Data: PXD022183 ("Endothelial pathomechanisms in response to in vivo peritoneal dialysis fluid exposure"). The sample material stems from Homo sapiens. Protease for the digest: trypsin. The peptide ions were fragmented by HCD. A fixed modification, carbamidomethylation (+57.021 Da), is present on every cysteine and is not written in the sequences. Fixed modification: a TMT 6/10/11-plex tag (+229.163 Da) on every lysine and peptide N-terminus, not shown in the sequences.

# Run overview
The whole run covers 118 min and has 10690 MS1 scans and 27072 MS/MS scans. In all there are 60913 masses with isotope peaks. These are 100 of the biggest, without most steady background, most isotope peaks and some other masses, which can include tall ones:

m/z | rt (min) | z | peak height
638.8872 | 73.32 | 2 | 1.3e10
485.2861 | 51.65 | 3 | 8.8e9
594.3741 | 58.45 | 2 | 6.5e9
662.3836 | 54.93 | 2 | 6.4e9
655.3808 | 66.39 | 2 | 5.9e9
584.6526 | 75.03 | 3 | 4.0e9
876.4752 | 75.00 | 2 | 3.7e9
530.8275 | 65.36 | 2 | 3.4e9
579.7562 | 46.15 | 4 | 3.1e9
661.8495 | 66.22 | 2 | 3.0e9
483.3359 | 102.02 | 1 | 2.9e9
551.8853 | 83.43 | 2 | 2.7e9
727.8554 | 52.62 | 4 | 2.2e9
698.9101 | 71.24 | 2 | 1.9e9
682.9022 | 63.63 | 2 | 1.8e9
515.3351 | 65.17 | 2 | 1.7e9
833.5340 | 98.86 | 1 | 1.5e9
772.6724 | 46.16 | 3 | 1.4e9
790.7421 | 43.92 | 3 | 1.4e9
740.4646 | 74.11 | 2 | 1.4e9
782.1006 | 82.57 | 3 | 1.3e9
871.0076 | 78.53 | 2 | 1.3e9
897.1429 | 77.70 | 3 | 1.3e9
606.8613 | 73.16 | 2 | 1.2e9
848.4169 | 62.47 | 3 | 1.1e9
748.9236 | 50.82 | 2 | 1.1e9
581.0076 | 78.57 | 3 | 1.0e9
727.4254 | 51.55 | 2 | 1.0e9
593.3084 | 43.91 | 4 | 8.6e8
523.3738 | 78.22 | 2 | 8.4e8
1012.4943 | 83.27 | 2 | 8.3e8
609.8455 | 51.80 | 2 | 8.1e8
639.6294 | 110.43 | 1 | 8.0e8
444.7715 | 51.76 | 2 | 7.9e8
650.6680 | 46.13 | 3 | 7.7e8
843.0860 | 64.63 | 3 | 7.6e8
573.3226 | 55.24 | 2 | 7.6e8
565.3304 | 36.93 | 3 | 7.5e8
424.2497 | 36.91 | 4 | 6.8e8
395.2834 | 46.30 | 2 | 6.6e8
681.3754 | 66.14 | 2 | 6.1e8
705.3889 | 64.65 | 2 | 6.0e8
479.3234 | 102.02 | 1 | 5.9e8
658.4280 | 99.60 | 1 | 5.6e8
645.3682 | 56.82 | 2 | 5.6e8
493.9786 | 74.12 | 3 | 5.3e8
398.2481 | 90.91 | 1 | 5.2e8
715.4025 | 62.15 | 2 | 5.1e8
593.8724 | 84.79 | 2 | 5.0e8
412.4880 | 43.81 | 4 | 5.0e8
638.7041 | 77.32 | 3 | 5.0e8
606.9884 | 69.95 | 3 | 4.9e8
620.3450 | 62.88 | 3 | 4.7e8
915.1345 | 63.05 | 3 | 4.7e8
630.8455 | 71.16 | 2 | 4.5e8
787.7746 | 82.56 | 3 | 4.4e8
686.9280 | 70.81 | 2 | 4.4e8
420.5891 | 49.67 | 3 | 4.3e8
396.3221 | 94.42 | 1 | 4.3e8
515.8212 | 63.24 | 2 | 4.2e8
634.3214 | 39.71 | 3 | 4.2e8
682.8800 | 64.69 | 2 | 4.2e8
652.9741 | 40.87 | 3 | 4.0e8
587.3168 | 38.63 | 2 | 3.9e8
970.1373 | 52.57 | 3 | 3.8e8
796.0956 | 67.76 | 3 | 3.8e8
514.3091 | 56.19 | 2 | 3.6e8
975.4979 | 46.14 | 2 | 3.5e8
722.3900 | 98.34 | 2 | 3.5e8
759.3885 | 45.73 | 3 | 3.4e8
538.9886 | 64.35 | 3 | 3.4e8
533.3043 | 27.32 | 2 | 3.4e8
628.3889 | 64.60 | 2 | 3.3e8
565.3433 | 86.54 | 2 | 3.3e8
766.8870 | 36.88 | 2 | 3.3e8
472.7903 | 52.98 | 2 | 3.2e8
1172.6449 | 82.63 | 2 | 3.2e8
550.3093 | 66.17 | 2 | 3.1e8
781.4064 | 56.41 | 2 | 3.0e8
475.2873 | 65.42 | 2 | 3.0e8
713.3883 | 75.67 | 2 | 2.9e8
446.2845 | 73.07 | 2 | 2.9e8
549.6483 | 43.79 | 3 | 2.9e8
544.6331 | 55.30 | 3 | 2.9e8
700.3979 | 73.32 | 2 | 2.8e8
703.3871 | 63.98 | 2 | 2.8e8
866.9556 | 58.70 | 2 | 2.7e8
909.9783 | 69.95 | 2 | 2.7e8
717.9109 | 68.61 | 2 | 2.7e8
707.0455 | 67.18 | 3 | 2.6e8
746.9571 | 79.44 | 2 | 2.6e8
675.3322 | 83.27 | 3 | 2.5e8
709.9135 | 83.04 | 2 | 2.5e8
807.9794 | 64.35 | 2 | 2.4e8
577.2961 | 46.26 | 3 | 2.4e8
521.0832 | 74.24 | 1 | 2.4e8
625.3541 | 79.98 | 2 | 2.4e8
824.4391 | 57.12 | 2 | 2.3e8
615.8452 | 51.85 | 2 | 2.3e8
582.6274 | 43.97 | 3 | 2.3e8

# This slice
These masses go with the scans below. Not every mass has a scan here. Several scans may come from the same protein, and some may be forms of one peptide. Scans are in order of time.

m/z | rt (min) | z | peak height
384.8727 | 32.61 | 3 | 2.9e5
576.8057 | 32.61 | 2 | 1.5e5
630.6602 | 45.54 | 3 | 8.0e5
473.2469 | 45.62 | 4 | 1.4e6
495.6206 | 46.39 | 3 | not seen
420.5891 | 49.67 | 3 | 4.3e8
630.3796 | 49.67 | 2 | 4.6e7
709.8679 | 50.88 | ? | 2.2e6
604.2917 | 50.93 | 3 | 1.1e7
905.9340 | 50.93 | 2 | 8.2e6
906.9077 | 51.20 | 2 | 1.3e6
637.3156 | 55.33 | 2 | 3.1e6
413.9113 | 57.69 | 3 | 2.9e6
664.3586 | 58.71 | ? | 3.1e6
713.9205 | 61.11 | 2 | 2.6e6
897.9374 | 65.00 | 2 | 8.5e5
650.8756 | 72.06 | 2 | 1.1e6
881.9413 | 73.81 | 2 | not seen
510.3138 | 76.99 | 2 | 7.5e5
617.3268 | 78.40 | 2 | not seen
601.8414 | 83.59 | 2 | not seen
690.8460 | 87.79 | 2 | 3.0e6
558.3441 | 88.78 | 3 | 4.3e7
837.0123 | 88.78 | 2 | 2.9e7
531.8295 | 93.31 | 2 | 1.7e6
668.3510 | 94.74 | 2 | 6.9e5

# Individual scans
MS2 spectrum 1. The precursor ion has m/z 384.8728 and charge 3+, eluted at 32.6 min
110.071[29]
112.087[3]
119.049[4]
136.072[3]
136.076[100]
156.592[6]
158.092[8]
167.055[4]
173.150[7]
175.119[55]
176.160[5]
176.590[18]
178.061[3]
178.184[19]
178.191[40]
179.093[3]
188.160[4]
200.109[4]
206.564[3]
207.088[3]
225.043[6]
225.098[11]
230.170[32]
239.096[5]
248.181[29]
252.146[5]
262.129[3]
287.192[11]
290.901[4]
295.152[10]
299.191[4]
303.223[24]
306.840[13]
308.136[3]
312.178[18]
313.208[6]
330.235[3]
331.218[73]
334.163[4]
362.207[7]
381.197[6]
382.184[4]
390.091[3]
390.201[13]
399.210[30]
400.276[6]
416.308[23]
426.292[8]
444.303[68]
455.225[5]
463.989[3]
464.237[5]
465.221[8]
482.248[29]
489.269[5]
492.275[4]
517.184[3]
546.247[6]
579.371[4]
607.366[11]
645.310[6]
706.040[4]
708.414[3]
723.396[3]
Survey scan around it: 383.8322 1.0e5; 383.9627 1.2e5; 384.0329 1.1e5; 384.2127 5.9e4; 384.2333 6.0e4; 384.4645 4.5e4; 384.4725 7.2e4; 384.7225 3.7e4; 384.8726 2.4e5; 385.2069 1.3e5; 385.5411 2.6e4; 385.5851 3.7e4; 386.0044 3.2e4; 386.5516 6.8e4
Interpretation: TLYM[Oxidation]SHR [very high, 99%]
Protein: Extended synaptotagmin-1 (ESYT1, Q9BSJ8)
Identified fragments:
175.119: y(1)+
312.178: y(2)+
156.592: y(2)++
399.210: y(3)+
200.109: y(3)++
546.247: y(4)+
331.218: b(1)+
444.303: b(2)+
607.366: b(3)+
158.092: y(1)-NH3+
295.152: y(2)-NH3+
381.197: y(3)-H2O+
382.184: y(3)-NH3+
482.248: y(4)-CH4SO+
645.310: y(5)-CH4SO+
426.292: b(2)-H2O+
303.223: a(1)+
416.308: a(2)+
579.371: a(3)+
207.088: int. SH-H2O
225.098: int. SH
110.071: imm. H
112.087: imm. R-NH3
136.076: imm. Y
230.170: whole tag

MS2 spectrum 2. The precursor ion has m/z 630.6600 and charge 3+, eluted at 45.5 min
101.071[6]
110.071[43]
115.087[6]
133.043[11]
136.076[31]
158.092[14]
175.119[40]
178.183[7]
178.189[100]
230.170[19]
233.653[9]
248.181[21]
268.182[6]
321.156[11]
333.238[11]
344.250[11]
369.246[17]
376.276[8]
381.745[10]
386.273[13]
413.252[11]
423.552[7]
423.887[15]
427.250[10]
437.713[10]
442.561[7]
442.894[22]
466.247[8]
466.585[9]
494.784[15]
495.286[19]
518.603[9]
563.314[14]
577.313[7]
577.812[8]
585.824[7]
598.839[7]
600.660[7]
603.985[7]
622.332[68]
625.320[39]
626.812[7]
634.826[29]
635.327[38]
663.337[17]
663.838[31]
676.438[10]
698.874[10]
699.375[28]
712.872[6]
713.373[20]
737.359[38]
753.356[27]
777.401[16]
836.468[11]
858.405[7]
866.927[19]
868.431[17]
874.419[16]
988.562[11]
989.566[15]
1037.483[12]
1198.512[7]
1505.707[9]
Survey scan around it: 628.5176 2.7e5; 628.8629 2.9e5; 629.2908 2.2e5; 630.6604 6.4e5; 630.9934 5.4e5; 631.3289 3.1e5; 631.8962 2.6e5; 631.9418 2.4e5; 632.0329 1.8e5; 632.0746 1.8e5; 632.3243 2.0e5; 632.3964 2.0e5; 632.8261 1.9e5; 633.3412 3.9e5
Interpretation: RPPLCYHN[Deamidated]GVQYR [very high, 99%]
Protein: Thrombospondin-1 (THBS1, P07996)
Identified fragments:
175.119: y(1)+
466.247: y(3)+
622.332: y(5)+
737.359: y(6)+
874.419: y(7)+
437.713: y(7)++
1037.483: y(8)+
386.273: b(1)+
427.250: b(5)++
577.313: b(7)++
634.826: b(8)++
663.337: b(9)++
712.872: b(10)++
158.092: y(1)-NH3+
321.156: y(2)-NH3+
233.653: b(2)-NH3++
676.438: b(4)-NH3+
836.468: b(5)-NH3+
101.071: imm. Q
110.071: imm. H
133.043: imm. C(cam)
136.076: imm. Y
230.170: whole tag
577.812: b(7)++ 13C
635.327: b(8)++ 13C

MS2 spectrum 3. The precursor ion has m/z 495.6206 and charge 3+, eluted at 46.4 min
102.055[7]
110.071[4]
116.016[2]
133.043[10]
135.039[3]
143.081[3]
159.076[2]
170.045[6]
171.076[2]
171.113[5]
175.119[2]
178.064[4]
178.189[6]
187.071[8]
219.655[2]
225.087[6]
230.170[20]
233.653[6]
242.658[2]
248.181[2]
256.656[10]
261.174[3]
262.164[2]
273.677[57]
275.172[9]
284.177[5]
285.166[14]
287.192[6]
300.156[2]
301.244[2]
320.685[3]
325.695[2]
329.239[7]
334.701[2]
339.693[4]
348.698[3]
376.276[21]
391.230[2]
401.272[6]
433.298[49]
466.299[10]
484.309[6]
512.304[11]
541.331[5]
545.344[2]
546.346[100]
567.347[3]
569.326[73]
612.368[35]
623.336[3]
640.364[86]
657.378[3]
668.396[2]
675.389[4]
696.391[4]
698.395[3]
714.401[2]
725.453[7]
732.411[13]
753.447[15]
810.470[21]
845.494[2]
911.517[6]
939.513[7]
Interpretation: GPQGALGEP[Oxidation]GK [high, 90%]
Protein: Collagen alpha-2(VI) chain (COL6A2, P12110)
Identified fragments:
376.276: y(1)+
433.298: y(2)+
546.346: y(3)+
273.677: y(3)++
675.389: y(4)+
732.411: y(5)+
845.494: y(6)+
287.192: b(1)+
512.304: b(3)+
569.326: b(4)+
640.364: b(5)+
753.447: b(6)+
810.470: b(7)+
939.513: b(8)+
657.378: y(4)-H2O+
714.401: y(5)-H2O+
623.336: b(5)-NH3+
484.309: a(3)+
541.331: a(4)+
612.368: a(5)+
725.453: a(6)+
911.517: a(8)+
143.081: int. P[Oxidation]G-CO
159.076: int. GE-CO
171.076: int. P[Oxidation]G
171.113: int. LG
187.071: int. GE
300.156: int. LGE
102.055: imm. E
230.170: whole tag

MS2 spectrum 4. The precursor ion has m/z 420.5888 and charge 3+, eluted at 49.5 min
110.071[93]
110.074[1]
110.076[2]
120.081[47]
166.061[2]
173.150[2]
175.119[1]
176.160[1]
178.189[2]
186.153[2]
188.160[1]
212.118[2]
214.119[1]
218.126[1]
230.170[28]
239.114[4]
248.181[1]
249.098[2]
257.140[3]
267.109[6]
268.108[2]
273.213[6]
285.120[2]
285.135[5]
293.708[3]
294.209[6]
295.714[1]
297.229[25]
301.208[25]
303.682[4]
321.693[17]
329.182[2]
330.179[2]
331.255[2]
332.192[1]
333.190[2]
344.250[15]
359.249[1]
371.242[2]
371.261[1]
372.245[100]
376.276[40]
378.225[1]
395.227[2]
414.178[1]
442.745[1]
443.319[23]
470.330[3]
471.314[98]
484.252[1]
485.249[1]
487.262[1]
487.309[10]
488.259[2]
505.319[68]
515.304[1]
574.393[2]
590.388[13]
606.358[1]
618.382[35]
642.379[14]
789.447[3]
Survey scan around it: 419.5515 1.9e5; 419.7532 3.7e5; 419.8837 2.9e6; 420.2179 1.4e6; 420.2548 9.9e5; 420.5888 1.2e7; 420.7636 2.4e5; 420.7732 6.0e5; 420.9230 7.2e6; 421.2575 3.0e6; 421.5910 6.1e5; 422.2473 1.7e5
Interpretation: AAVFHEK [very high, 99%]
Protein: Collagen alpha-2(VI) chain (COL6A2, P12110)
Identified fragments:
376.276: y(1)+
505.319: y(2)+
642.379: y(3)+
321.693: y(3)++
789.447: y(4)+
395.227: y(4)++
301.208: b(1)+
372.245: b(2)+
471.314: b(3)+
618.382: b(4)+
378.225: b(5)++
442.745: b(6)++
359.249: y(1)-NH3+
487.309: y(2)-H2O+
273.213: a(1)+
344.250: a(2)+
443.319: a(3)+
590.388: a(4)+
239.114: int. HE-CO
249.098: int. HE-H2O
257.140: int. FH-CO
267.109: int. HE
285.135: int. FH
414.178: int. FHE
110.071: imm. H
120.081: imm. F
230.170: whole tag

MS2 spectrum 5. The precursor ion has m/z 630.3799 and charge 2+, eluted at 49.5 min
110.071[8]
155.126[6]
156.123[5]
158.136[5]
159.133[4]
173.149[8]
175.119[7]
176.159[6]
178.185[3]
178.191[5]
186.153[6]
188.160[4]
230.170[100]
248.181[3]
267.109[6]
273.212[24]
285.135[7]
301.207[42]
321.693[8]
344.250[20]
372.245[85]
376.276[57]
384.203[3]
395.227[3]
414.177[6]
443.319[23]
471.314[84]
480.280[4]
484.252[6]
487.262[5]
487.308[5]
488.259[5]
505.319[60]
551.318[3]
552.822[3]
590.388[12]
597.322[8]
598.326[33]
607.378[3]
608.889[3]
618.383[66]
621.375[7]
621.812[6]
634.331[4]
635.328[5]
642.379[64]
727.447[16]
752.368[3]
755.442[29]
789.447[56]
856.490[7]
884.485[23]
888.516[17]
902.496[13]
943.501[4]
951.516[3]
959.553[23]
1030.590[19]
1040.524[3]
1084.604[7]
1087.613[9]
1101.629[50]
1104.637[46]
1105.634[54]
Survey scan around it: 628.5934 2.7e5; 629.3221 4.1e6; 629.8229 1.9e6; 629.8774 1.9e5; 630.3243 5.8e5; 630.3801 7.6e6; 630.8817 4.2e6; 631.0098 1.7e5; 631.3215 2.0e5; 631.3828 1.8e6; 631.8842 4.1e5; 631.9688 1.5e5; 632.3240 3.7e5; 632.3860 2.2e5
The same neutral mass as scan 4, in a different charge state and at about the same time. The peaks in common include that scan's b(2)+, b(3)+, b(4)+, y(1)+, y(2)+, y(3)+, y(4)+ and y(4)++.
Interpretation: AAVFHEK [very high, 99%]
Protein: Collagen alpha-2(VI) chain (COL6A2, P12110)
Identified fragments:
376.276: y(1)+
505.319: y(2)+
642.379: y(3)+
789.447: y(4)+
395.227: y(4)++
888.516: y(5)+
959.553: y(6)+
480.280: y(6)++
301.207: b(1)+
372.245: b(2)+
471.314: b(3)+
618.383: b(4)+
755.442: b(5)+
884.485: b(6)+
487.308: y(2)-H2O+
273.212: a(1)+
344.250: a(2)+
443.319: a(3)+
590.388: a(4)+
727.447: a(5)+
856.490: a(6)+
621.375: prec-H2O++
267.109: int. HE
285.135: int. FH
384.203: int. VFH
414.177: int. FHE
110.071: imm. H
230.170: whole tag

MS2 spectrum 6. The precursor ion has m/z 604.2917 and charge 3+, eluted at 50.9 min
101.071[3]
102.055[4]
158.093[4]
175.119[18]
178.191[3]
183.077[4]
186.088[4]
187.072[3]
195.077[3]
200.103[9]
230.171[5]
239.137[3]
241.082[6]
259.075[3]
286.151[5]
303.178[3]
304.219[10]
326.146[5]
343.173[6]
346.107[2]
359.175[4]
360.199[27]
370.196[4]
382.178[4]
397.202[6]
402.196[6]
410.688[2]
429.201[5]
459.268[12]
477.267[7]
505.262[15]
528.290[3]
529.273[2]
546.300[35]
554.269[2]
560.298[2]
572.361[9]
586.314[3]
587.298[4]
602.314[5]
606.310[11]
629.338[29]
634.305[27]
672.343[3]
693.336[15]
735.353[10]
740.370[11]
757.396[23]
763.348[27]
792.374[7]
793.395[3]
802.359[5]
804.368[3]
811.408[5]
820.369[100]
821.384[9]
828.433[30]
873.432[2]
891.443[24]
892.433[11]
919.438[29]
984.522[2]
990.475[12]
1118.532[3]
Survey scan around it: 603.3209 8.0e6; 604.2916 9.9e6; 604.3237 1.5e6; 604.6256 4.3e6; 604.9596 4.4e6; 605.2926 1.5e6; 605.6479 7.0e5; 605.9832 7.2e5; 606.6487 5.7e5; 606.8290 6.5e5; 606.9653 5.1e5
Interpretation: GW[Dioxidation]EEGVAQM[Oxidation]SVGQR [high, 90%]
Protein: Peptidyl-prolyl cis-trans isomerase FKBP1A (FKBP1A, P62942)
Identified fragments:
175.119: y(1)+
303.178: y(2)+
360.199: y(3)+
459.268: y(4)+
546.300: y(5)+
693.336: y(6)+
892.433: y(8)+
505.262: b(2)+
634.305: b(3)+
763.348: b(4)+
820.369: b(5)+
919.438: b(6)+
990.475: b(7)+
1118.532: b(8)+
158.093: y(1)-NH3+
286.151: y(2)-NH3+
343.173: y(3)-NH3+
528.290: y(5)-H2O+
529.273: y(5)-NH3+
629.338: y(6)-CH4SO+
757.396: y(7)-CH4SO+
804.368: y(7)-NH3+
402.196: y(7)-H2O++
828.433: y(8)-CH4SO+
984.522: y(10)-CH4SO+
802.359: b(5)-H2O+
477.267: a(2)+
606.310: a(3)+
735.353: a(4)+
792.374: a(5)+
891.443: a(6)+
186.088: int. GQ
187.072: int. EG
200.103: int. AQ
101.071: imm. Q
102.055: imm. E
230.171: whole tag

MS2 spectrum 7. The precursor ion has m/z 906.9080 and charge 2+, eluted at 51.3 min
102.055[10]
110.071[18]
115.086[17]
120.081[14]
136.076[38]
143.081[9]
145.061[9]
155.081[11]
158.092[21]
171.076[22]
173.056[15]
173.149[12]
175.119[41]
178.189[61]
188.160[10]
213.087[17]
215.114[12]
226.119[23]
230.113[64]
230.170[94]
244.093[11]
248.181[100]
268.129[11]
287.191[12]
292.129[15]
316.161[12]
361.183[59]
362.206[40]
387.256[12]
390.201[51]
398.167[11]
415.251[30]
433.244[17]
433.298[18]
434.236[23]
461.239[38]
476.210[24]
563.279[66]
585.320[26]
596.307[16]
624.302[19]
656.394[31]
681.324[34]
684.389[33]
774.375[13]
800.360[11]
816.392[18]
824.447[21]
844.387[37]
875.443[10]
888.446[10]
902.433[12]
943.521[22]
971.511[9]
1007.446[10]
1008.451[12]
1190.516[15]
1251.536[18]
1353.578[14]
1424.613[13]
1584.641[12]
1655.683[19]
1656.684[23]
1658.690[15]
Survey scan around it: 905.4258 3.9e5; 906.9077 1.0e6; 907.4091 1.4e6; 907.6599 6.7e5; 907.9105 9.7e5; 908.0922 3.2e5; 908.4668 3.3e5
Interpretation: CAYGYYQDETTGR [very high, 99%]
Protein: Tumor necrosis factor receptor superfamily member 16 (NGFR, P08138)
Identified fragments:
175.119: y(1)+
434.236: y(4)+
563.279: y(5)+
390.201: b(1)+
461.239: b(2)+
624.302: b(3)+
681.324: b(4)+
844.387: b(5)+
1007.446: b(6)+
158.092: y(1)-NH3+
215.114: y(2)-NH3+
316.161: y(3)-NH3+
476.210: y(8)-H2O++
362.206: a(1)+
433.244: a(2)+
596.307: a(3)+
816.392: a(5)+
292.129: int. AYG
102.055: imm. E
136.076: imm. Y
230.170: whole tag
1008.451: b(6)+ 13C

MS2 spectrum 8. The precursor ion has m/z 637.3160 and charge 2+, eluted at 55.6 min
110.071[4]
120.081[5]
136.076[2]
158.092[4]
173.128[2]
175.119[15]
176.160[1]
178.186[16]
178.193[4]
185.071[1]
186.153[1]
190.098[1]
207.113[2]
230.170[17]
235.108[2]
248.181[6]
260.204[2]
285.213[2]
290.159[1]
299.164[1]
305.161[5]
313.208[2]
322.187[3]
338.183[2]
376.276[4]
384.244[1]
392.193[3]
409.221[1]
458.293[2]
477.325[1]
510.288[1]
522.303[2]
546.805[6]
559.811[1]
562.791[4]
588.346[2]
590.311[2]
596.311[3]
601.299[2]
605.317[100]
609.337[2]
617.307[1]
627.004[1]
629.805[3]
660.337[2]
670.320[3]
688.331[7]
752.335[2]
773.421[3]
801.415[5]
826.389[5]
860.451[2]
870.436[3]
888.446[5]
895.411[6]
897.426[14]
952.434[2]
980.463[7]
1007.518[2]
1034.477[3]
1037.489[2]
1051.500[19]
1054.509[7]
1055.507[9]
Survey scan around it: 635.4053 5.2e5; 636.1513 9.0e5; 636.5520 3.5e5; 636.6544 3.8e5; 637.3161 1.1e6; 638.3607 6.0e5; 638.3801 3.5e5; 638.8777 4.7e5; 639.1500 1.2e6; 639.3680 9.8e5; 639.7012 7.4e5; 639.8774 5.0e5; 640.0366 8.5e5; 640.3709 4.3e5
Interpretation: M[Oxidation]AGCSLSFR [very high, 99%]
Protein: Sulfotransferase 1A1 (SULT1A1, P50225) (or a close relative)
Identified fragments:
175.119: y(1)+
322.187: y(2)+
409.221: y(3)+
522.303: y(4)+
609.337: y(5)+
826.389: y(7)+
897.426: y(8)+
752.335: b(5)+
952.434: b(7)+
158.092: y(1)-NH3+
305.161: y(2)-NH3+
392.193: y(3)-NH3+
384.244: b(2)-CH4SO+
601.299: b(4)-CH4SO+
688.331: b(5)-CH4SO+
801.415: b(6)-CH4SO+
888.446: b(7)-CH4SO+
605.317: prec-CH4SO++
120.081: imm. F
230.170: whole tag

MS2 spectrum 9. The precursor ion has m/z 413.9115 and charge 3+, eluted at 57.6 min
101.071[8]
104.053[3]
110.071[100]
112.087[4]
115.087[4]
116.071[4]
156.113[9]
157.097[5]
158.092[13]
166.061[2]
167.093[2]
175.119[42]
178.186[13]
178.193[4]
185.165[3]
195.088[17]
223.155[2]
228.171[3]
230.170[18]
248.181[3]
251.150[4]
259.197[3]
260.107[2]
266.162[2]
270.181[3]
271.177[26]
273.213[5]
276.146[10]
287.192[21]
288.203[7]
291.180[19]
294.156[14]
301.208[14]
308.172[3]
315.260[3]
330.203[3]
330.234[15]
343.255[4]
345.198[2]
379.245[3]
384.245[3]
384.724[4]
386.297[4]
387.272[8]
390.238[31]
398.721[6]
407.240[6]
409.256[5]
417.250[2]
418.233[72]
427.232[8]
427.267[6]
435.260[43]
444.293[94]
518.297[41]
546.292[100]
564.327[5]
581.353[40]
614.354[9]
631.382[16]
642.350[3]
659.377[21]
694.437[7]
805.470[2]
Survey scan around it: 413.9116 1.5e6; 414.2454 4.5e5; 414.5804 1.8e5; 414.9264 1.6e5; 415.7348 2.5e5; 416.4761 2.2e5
Interpretation: GMQLHGVLR [very high, 99%]
Protein: Extended synaptotagmin-1 (ESYT1, Q9BSJ8)
Identified fragments:
175.119: y(1)+
288.203: y(2)+
387.272: y(3)+
444.293: y(4)+
581.353: y(5)+
291.180: y(5)++
694.437: y(6)+
287.192: b(1)+
418.233: b(2)+
546.292: b(3)+
659.377: b(4)+
398.721: b(5)++
427.232: b(6)++
158.092: y(1)-NH3+
271.177: y(2)-NH3+
427.267: y(4)-NH3+
564.327: y(5)-NH3+
805.470: y(7)-NH3+
642.350: b(4)-NH3+
259.197: a(1)+
390.238: a(2)+
518.297: a(3)+
631.382: a(4)+
157.097: int. GV
167.093: int. HG-CO
195.088: int. HG
223.155: int. LH-CO
251.150: int. LH
260.107: int. MQ
270.181: int. GVL
294.156: int. HGV
308.172: int. LHG
407.240: int. LHGV
101.071: imm. Q
104.053: imm. M
110.071: imm. H
112.087: imm. R-NH3
230.170: whole tag

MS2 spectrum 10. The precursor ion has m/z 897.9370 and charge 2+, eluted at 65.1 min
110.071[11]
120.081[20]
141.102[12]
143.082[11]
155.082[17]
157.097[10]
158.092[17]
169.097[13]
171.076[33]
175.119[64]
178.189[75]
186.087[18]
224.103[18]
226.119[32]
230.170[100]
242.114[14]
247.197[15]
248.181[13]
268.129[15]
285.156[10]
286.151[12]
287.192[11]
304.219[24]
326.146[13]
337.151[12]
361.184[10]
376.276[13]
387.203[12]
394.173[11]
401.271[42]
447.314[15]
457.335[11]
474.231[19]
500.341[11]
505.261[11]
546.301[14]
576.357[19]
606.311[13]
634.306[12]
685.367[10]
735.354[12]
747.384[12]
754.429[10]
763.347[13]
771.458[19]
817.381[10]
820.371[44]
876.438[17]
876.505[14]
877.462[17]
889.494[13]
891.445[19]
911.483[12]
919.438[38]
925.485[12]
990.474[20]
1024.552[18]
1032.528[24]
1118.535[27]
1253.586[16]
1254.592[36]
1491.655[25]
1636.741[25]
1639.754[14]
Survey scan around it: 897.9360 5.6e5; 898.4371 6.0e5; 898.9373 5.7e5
Relative to scan 6, this peptide measures about 15.99 Da lighter. The peaks in common include scan 6's b(3)+, b(4)+, b(5)+, b(6)+, b(7)+, b(8)+, y(1)+ and y(5)+. Shifted by that mass: that scan's y(8)+ to 876.438.
Interpretation: GW[Dioxidation]EEGVAQMSVGQR [high, 90%]
Protein: Peptidyl-prolyl cis-trans isomerase FKBP1A (FKBP1A, P62942)
Identified fragments:
175.119: y(1)+
546.301: y(5)+
876.438: y(8)+
1032.528: y(10)+
287.192: b(1)+
505.261: b(2)+
634.306: b(3)+
763.347: b(4)+
820.371: b(5)+
919.438: b(6)+
990.474: b(7)+
1118.535: b(8)+
158.092: y(1)-NH3+
286.151: y(2)-NH3+
1491.655: y(13)-NH3+
606.311: a(3)+
735.354: a(4)+
891.445: a(6)+
285.156: int. VGQ
230.170: whole tag

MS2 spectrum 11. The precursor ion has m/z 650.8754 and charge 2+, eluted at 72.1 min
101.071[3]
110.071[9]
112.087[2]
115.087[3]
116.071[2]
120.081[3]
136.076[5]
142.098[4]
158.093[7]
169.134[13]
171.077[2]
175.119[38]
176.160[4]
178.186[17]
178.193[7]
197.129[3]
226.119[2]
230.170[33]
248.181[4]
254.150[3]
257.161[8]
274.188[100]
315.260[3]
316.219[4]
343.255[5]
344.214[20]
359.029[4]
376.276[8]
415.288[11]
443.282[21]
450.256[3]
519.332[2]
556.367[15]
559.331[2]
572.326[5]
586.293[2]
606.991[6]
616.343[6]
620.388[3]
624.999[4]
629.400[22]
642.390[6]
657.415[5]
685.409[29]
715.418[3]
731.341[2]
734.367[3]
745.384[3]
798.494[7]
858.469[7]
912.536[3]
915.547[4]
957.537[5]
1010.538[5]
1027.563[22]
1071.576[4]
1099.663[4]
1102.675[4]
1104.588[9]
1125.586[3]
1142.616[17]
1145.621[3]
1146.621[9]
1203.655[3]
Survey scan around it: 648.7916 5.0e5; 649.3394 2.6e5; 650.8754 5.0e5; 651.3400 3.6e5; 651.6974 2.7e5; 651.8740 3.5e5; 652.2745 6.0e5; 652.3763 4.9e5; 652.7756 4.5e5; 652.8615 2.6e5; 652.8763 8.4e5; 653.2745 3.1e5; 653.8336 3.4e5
Interpretation: NVLELNDVR [very high, 99%]
Protein: Receptor-type tyrosine-protein phosphatase delta (PTPRD, P23468)
Identified fragments:
175.119: y(1)+
274.188: y(2)+
616.343: y(5)+
745.384: y(6)+
858.469: y(7)+
957.537: y(8)+
344.214: b(1)+
443.282: b(2)+
556.367: b(3)+
685.409: b(4)+
798.494: b(5)+
912.536: b(6)+
1027.563: b(7)+
158.093: y(1)-NH3+
257.161: y(2)-NH3+
1010.538: b(7)-NH3+
316.219: a(1)+
415.288: a(2)+
657.415: a(4)+
112.087: imm. R-NH3
230.170: whole tag

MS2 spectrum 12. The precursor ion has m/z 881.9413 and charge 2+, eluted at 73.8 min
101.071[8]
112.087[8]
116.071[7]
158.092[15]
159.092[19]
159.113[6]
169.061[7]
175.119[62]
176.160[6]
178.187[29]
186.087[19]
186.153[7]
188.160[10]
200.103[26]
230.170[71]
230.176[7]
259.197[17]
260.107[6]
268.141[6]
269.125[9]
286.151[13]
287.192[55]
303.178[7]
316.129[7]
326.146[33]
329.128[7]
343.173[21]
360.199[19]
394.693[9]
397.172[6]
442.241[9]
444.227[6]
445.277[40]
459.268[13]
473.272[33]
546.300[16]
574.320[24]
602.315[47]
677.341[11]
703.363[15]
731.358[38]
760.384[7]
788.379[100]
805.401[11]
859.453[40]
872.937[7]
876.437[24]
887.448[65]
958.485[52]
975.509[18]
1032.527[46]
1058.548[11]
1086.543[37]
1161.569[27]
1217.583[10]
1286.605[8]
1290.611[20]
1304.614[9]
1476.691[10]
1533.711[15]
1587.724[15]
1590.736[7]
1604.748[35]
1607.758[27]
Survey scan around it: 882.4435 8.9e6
Relative to scan 10, the neutral mass is about 31.99 Da lighter. Shared peaks include that scan's b(1)+, y(1)+, y(5)+, y(8)+ and y(10)+. Moved by the same mass: scan 10's b(2)+ to 473.272, b(3)+ to 602.315, b(4)+ to 731.358, b(5)+ to 788.379, b(6)+ to 887.448.
Interpretation: GWEEGVAQMSVGQR [very high, 99%]
Protein: Peptidyl-prolyl cis-trans isomerase FKBP1A (FKBP1A, P62942)
Identified fragments:
175.119: y(1)+
303.178: y(2)+
360.199: y(3)+
459.268: y(4)+
546.300: y(5)+
677.341: y(6)+
805.401: y(7)+
876.437: y(8)+
975.509: y(9)+
1032.527: y(10)+
1161.569: y(11)+
1290.611: y(12)+
1476.691: y(13)+
287.192: b(1)+
473.272: b(2)+
602.315: b(3)+
731.358: b(4)+
788.379: b(5)+
887.448: b(6)+
958.485: b(7)+
1086.543: b(8)+
1217.583: b(9)+
1304.614: b(10)+
158.092: y(1)-NH3+
286.151: y(2)-NH3+
343.173: y(3)-NH3+
442.241: y(4)-NH3+
394.693: y(7)-NH3++
1286.605: b(10)-H2O+
259.197: a(1)+
445.277: a(2)+
574.320: a(3)+
703.363: a(4)+
760.384: a(5)+
859.453: a(6)+
1058.548: a(8)+
872.937: prec-H2O++
186.087: int. GQ
200.103: int. AQ
260.107: int. QM
316.129: int. WE
101.071: imm. Q
112.087: imm. R-NH3
159.092: imm. W
230.170: whole tag

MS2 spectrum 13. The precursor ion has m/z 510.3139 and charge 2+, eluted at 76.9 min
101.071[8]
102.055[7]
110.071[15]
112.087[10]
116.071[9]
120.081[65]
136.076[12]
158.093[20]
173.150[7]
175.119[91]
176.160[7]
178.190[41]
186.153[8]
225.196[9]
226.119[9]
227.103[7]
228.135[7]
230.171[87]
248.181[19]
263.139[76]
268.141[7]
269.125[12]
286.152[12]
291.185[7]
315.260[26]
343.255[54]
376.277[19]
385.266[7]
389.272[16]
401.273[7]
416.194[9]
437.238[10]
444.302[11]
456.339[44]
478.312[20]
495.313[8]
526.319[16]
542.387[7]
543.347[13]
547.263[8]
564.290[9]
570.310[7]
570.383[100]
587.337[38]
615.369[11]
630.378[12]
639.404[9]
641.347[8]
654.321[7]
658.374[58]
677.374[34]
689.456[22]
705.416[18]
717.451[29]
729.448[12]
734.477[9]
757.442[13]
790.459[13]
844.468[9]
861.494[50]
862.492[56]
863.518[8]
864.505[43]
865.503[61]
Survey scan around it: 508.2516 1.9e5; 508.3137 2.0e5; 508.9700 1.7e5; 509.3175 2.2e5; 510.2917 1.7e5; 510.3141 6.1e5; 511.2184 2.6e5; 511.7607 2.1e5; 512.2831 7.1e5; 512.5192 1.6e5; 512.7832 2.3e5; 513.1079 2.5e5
Interpretation: ILNGAFR [moderate, 75%]
Protein: Lysine-specific demethylase PHF2 (PHF2, O75151), if the peptide is right
Identified fragments:
175.119: y(1)+
564.290: y(5)+
677.374: y(6)+
343.255: b(1)+
456.339: b(2)+
570.383: b(3)+
158.093: y(1)-NH3+
547.263: y(5)-NH3+
315.260: a(1)+
542.387: a(3)+
112.087: imm. R-NH3
120.081: imm. F
230.171: whole tag

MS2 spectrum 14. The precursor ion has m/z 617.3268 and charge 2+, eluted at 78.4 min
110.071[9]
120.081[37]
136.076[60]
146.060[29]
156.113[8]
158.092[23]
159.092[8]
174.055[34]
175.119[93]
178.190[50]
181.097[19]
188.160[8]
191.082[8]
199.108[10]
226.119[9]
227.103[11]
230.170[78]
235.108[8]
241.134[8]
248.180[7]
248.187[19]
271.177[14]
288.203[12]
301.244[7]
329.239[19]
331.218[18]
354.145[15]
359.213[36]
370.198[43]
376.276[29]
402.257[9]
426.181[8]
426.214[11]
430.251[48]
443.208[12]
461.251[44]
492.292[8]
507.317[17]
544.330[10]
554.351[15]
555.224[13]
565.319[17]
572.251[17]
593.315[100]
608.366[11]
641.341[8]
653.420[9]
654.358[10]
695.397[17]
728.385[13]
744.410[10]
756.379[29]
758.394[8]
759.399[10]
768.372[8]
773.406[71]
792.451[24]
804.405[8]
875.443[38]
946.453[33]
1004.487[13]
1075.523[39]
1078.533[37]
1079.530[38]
Interpretation: EAYYW[Trp->Kynurenin]LR [high, 90%]
Protein: Dolichyl-diphosphooligosaccharide--protein glycosyltransferase subunit STT3A (STT3A, P46977)
Identified fragments:
175.119: y(1)+
288.203: y(2)+
641.341: y(4)+
804.405: y(5)+
875.443: y(6)+
359.213: b(1)+
430.251: b(2)+
593.315: b(3)+
756.379: b(4)+
946.453: b(5)+
158.092: y(1)-NH3+
271.177: y(2)-NH3+
461.251: y(3)-NH3+
331.218: a(1)+
402.257: a(2)+
565.319: a(3)+
728.385: a(4)+
235.108: int. AY
354.145: int. YW[Trp->Kynurenin]
136.076: imm. Y
159.092: imm. W
230.170: whole tag

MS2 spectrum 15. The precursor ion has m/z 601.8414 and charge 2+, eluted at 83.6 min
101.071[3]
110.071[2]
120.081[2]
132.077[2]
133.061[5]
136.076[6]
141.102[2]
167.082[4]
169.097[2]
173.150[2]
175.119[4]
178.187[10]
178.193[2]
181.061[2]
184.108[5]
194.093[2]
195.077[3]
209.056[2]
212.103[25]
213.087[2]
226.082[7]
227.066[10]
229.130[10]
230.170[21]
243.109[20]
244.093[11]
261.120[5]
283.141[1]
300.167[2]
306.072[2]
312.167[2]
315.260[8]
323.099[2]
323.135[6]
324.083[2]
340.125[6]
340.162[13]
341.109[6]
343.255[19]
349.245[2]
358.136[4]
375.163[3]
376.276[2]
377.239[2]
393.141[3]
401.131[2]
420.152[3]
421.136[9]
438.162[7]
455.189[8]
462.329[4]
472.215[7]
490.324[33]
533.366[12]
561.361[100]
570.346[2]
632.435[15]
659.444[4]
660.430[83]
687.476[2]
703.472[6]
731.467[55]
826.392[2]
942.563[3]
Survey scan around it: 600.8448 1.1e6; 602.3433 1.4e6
Interpretation: LFAVAPNQN [very high, 99%]
Protein: Collagen alpha-2(VI) chain (COL6A2, P12110)
Identified fragments:
133.061: y(1)+
261.120: y(2)+
375.163: y(3)+
472.215: y(4)+
343.255: b(1)+
490.324: b(2)+
561.361: b(3)+
660.430: b(4)+
731.467: b(5)+
942.563: b(7)+
243.109: y(2)-H2O+
244.093: y(2)-NH3+
358.136: y(3)-NH3+
455.189: y(4)-NH3+
315.260: a(1)+
462.329: a(2)+
533.366: a(3)+
632.435: a(4)+
703.472: a(5)+
141.102: int. AP-CO
169.097: int. AP
184.108: int. PN-CO
212.103: int. PN
283.141: int. APN
340.162: int. PNQ
101.071: imm. Q
120.081: imm. F
230.170: whole tag

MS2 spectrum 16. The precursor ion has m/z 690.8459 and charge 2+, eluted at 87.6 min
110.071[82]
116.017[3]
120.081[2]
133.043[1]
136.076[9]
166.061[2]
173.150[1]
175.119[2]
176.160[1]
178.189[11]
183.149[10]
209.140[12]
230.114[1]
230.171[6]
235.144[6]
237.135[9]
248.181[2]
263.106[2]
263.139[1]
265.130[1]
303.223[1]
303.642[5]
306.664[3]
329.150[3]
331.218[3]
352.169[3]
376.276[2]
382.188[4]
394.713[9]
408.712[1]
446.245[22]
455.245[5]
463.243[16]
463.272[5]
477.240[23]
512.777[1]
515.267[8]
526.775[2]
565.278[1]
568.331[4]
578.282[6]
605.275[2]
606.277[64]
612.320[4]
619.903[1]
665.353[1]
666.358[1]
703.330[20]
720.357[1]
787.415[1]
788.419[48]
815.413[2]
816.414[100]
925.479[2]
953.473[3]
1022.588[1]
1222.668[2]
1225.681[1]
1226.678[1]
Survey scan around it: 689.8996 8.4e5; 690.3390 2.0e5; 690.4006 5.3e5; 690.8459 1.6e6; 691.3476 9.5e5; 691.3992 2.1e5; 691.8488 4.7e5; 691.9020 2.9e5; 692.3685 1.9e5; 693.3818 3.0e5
Interpretation: TDCPIHVYF [very high, 99%]
Protein: Collagen alpha-2(VI) chain (COL6A2, P12110)
Identified fragments:
329.150: y(2)+
565.278: y(4)+
331.218: b(1)+
446.245: b(2)+
606.277: b(3)+
703.330: b(4)+
816.414: b(5)+
953.473: b(6)+
477.240: b(6)++
526.775: b(7)++
303.223: a(1)+
578.282: a(3)+
788.419: a(5)+
925.479: a(6)+
209.140: int. HV-CO
235.144: int. VY-CO
237.135: int. HV
263.139: int. VY
110.071: imm. H
120.081: imm. F
133.043: imm. C(cam)
136.076: imm. Y
230.171: whole tag

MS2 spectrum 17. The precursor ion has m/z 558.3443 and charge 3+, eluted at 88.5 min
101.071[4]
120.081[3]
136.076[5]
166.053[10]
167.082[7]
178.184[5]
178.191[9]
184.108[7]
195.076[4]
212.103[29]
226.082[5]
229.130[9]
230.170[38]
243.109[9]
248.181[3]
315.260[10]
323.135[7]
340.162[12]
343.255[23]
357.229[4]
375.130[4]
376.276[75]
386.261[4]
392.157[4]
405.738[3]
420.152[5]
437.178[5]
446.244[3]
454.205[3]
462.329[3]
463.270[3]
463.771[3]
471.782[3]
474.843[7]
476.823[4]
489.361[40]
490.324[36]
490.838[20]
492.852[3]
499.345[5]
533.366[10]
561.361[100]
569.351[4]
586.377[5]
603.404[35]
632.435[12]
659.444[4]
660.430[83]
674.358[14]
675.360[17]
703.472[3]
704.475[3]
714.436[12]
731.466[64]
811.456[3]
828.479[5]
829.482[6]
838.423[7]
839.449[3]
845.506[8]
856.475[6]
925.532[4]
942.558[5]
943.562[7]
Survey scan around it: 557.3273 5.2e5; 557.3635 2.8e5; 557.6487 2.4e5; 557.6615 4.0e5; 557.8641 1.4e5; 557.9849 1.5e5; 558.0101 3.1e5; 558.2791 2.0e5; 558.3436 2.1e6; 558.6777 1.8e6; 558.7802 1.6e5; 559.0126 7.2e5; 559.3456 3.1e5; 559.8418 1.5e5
Compared with scan 15, the neutral mass is about 470.34 Da heavier. Shared peaks include that scan's b(1)+, b(2)+, b(3)+, b(4)+, b(5)+ and b(7)+. Shifted by that mass: that scan's y(1)+ to 603.404 (y(3)+ here), y(3)+ to 845.506 (y(5)+ here).
Interpretation: LFAVAPNQNLK [very high, 99%]
Protein: Collagen alpha-2(VI) chain (COL6A2, P12110)
Identified fragments:
376.276: y(1)+
489.361: y(2)+
603.404: y(3)+
845.506: y(5)+
471.782: y(6)++
343.255: b(1)+
490.324: b(2)+
561.361: b(3)+
660.430: b(4)+
731.466: b(5)+
942.558: b(7)+
586.377: y(3)-NH3+
714.436: y(4)-NH3+
828.479: y(5)-NH3+
463.270: y(6)-NH3++
925.532: b(7)-NH3+
315.260: a(1)+
462.329: a(2)+
533.366: a(3)+
632.435: a(4)+
703.472: a(5)+
184.108: int. PN-CO
212.103: int. PN
243.109: int. NQ
340.162: int. PNQ
454.205: int. PNQN
101.071: imm. Q
120.081: imm. F
230.170: whole tag
463.771: y(6)-NH3++ 13C
829.482: y(5)-NH3+ 13C

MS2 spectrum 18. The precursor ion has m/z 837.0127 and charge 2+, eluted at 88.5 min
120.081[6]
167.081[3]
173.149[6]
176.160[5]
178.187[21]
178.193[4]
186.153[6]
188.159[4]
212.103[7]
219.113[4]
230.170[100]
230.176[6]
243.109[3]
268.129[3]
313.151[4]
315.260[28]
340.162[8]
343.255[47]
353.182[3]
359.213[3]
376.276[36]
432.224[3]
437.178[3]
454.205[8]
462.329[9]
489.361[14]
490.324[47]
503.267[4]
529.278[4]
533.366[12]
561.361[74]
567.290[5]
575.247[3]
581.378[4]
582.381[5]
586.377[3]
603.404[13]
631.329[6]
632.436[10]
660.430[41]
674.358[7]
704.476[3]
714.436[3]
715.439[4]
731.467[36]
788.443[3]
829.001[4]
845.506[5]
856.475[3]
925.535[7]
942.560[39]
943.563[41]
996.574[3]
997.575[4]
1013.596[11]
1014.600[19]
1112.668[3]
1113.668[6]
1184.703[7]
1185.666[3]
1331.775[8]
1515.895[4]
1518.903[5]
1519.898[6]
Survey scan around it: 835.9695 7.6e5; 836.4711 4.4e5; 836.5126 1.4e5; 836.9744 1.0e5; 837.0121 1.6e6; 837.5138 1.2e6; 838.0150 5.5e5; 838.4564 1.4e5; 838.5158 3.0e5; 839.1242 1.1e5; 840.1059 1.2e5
The same neutral mass as scan 17, at another charge and at about the same time. Recurring here: scan 17's b(3)+, b(4)+, b(5)+, b(7)+, y(1)+, y(2)+, y(3)+ and y(5)+.
Interpretation: LFAVAPNQNLK [very high, 99%]
Protein: Collagen alpha-2(VI) chain (COL6A2, P12110)
Identified fragments:
376.276: y(1)+
489.361: y(2)+
603.404: y(3)+
845.506: y(5)+
1013.596: y(7)+
1112.668: y(8)+
343.255: b(1)+
490.324: b(2)+
561.361: b(3)+
660.430: b(4)+
731.467: b(5)+
942.560: b(7)+
586.377: y(3)-NH3+
714.436: y(4)-NH3+
996.574: y(7)-NH3+
925.535: b(7)-NH3+
315.260: a(1)+
462.329: a(2)+
533.366: a(3)+
632.436: a(4)+
212.103: int. PN
219.113: int. FA
243.109: int. NQ
340.162: int. PNQ
454.205: int. PNQN
567.290: int. PNQNL
120.081: imm. F
230.170: whole tag
943.563: b(7)+ 13C
997.575: y(7)-NH3+ 13C

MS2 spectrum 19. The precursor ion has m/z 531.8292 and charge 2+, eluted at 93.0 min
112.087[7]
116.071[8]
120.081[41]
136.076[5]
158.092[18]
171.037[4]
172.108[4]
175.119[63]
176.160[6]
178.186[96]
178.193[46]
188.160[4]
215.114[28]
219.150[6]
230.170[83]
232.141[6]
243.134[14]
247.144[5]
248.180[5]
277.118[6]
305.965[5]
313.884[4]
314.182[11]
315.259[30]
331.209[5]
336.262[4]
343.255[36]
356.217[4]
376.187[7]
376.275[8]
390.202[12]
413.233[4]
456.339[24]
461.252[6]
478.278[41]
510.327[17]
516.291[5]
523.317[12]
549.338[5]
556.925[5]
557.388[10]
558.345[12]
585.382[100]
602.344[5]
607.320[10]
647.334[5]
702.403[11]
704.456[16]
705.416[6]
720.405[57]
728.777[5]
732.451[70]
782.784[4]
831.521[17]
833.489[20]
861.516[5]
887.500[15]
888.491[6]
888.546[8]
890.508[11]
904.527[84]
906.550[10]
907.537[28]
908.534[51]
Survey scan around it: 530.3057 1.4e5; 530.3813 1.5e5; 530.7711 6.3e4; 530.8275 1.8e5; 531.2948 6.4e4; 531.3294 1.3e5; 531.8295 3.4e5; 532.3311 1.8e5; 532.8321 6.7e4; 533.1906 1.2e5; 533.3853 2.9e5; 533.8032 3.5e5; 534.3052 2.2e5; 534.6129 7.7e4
Interpretation: ILEFVGR [very high, 99%]
Protein: Sulfotransferase 1A1 (SULT1A1, P50225) (or a close relative)
Identified fragments:
175.119: y(1)+
232.141: y(2)+
331.209: y(3)+
478.278: y(4)+
607.320: y(5)+
720.405: y(6)+
343.255: b(1)+
456.339: b(2)+
585.382: b(3)+
732.451: b(4)+
831.521: b(5)+
888.546: b(6)+
158.092: y(1)-NH3+
215.114: y(2)-NH3+
314.182: y(3)-NH3+
461.252: y(4)-NH3+
315.259: a(1)+
557.388: a(3)+
704.456: a(4)+
523.317: prec-NH3++
219.150: int. FV-CO
243.134: int. LE
247.144: int. FV
277.118: int. EF
376.187: int. EFV
390.202: int. LEF
112.087: imm. R-NH3
120.081: imm. F
230.170: whole tag

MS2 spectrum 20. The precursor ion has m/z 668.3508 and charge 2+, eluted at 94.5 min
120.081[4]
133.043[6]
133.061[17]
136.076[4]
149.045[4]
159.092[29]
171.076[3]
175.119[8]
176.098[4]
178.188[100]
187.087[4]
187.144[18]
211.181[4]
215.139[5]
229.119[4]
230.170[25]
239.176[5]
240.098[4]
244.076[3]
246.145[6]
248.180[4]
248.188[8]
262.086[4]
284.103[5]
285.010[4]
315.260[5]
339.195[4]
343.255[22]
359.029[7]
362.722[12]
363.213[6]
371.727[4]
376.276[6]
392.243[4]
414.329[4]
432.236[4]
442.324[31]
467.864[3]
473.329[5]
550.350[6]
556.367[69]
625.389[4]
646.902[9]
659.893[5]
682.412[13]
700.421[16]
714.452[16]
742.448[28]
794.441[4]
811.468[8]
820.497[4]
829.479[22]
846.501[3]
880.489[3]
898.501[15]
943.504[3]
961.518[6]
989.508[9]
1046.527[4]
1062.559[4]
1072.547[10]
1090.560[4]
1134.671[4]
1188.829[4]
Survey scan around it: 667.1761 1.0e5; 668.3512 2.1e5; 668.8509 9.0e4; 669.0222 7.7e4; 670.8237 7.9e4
Interpretation: LVNWSCTLN [very high, 99%]
Protein: Valine--tRNA ligase (VARS1, P26640)
Identified fragments:
133.061: y(1)+
246.145: y(2)+
343.255: b(1)+
442.324: b(2)+
556.367: b(3)+
742.448: b(4)+
829.479: b(5)+
989.508: b(6)+
1090.560: b(7)+
229.119: y(2)-NH3+
811.468: b(5)-H2O+
1072.547: b(7)-H2O+
315.260: a(1)+
414.329: a(2)+
714.452: a(4)+
961.518: a(6)+
1062.559: a(7)+
187.144: int. TL-CO
215.139: int. TL
244.076: int. CT-H2O
262.086: int. CT
133.043: imm. C(cam)
159.092: imm. W
230.170: whole tag

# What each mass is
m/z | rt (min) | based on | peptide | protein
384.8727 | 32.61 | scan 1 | TLYM[Oxidation]SHR | ESYT1
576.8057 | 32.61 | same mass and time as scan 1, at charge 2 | TLYM[Oxidation]SHR | ESYT1
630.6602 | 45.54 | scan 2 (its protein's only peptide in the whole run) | RPPLCYHN[Deamidated]GVQYR | THBS1 (rests on one peptide)
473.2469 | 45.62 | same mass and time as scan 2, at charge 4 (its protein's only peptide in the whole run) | RPPLCYHN[Deamidated]GVQYR | THBS1 (rests on one peptide)
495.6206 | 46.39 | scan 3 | GPQGALGEP[Oxidation]GK | COL6A2
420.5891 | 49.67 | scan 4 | AAVFHEK | COL6A2
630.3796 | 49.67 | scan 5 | AAVFHEK | COL6A2
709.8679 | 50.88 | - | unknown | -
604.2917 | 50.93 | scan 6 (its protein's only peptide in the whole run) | GW[Dioxidation]EEGVAQM[Oxidation]SVGQR | FKBP1A (rests on one peptide)
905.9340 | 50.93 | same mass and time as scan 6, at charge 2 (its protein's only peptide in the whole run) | GW[Dioxidation]EEGVAQM[Oxidation]SVGQR | FKBP1A (rests on one peptide)
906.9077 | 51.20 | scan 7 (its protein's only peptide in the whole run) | CAYGYYQDETTGR | NGFR (rests on one peptide)
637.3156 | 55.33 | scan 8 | M[Oxidation]AGCSLSFR | SULT1A1 (or a close relative)
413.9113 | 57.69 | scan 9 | GMQLHGVLR | ESYT1
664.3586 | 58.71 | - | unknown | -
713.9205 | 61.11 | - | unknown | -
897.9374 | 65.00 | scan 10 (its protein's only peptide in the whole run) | GW[Dioxidation]EEGVAQMSVGQR | FKBP1A (rests on one peptide)
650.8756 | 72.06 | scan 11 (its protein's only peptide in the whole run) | NVLELNDVR | PTPRD (rests on one peptide)
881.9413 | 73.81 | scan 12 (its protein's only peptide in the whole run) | GWEEGVAQMSVGQR | FKBP1A (rests on one peptide)
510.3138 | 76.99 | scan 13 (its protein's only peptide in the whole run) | ILNGAFR (uncertain) | PHF2, if the peptide is right (rests on one peptide)
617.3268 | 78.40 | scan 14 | EAYYW[Trp->Kynurenin]LR | STT3A
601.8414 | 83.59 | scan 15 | LFAVAPNQN | COL6A2
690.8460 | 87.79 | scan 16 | TDCPIHVYF | COL6A2
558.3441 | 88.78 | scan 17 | LFAVAPNQNLK | COL6A2
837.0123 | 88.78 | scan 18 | LFAVAPNQNLK | COL6A2
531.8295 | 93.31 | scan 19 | ILEFVGR | SULT1A1 (or a close relative)
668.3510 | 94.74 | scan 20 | LVNWSCTLN | VARS1

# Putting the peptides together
- Scans 1 and 9: 2 peptides of Extended synaptotagmin-1 (ESYT1, Q9BSJ8). These scans cover residues 119-125 and 236-244 of its 1104 residues.
- Scans 3, 4, 5, 15, 16, 17 and 18: 5 peptides of Collagen alpha-2(VI) chain (COL6A2, P12110). These scans cover residues 41-49, 187-197, 475-485 and 994-1000 of its 1019 residues.
- Scans 8 and 19: 2 peptides of Sulfotransferase 1A1 (SULT1A1, P50225). These scans cover residues 207-213 and 284-292 of its 295 residues. Each could also come from a close relative.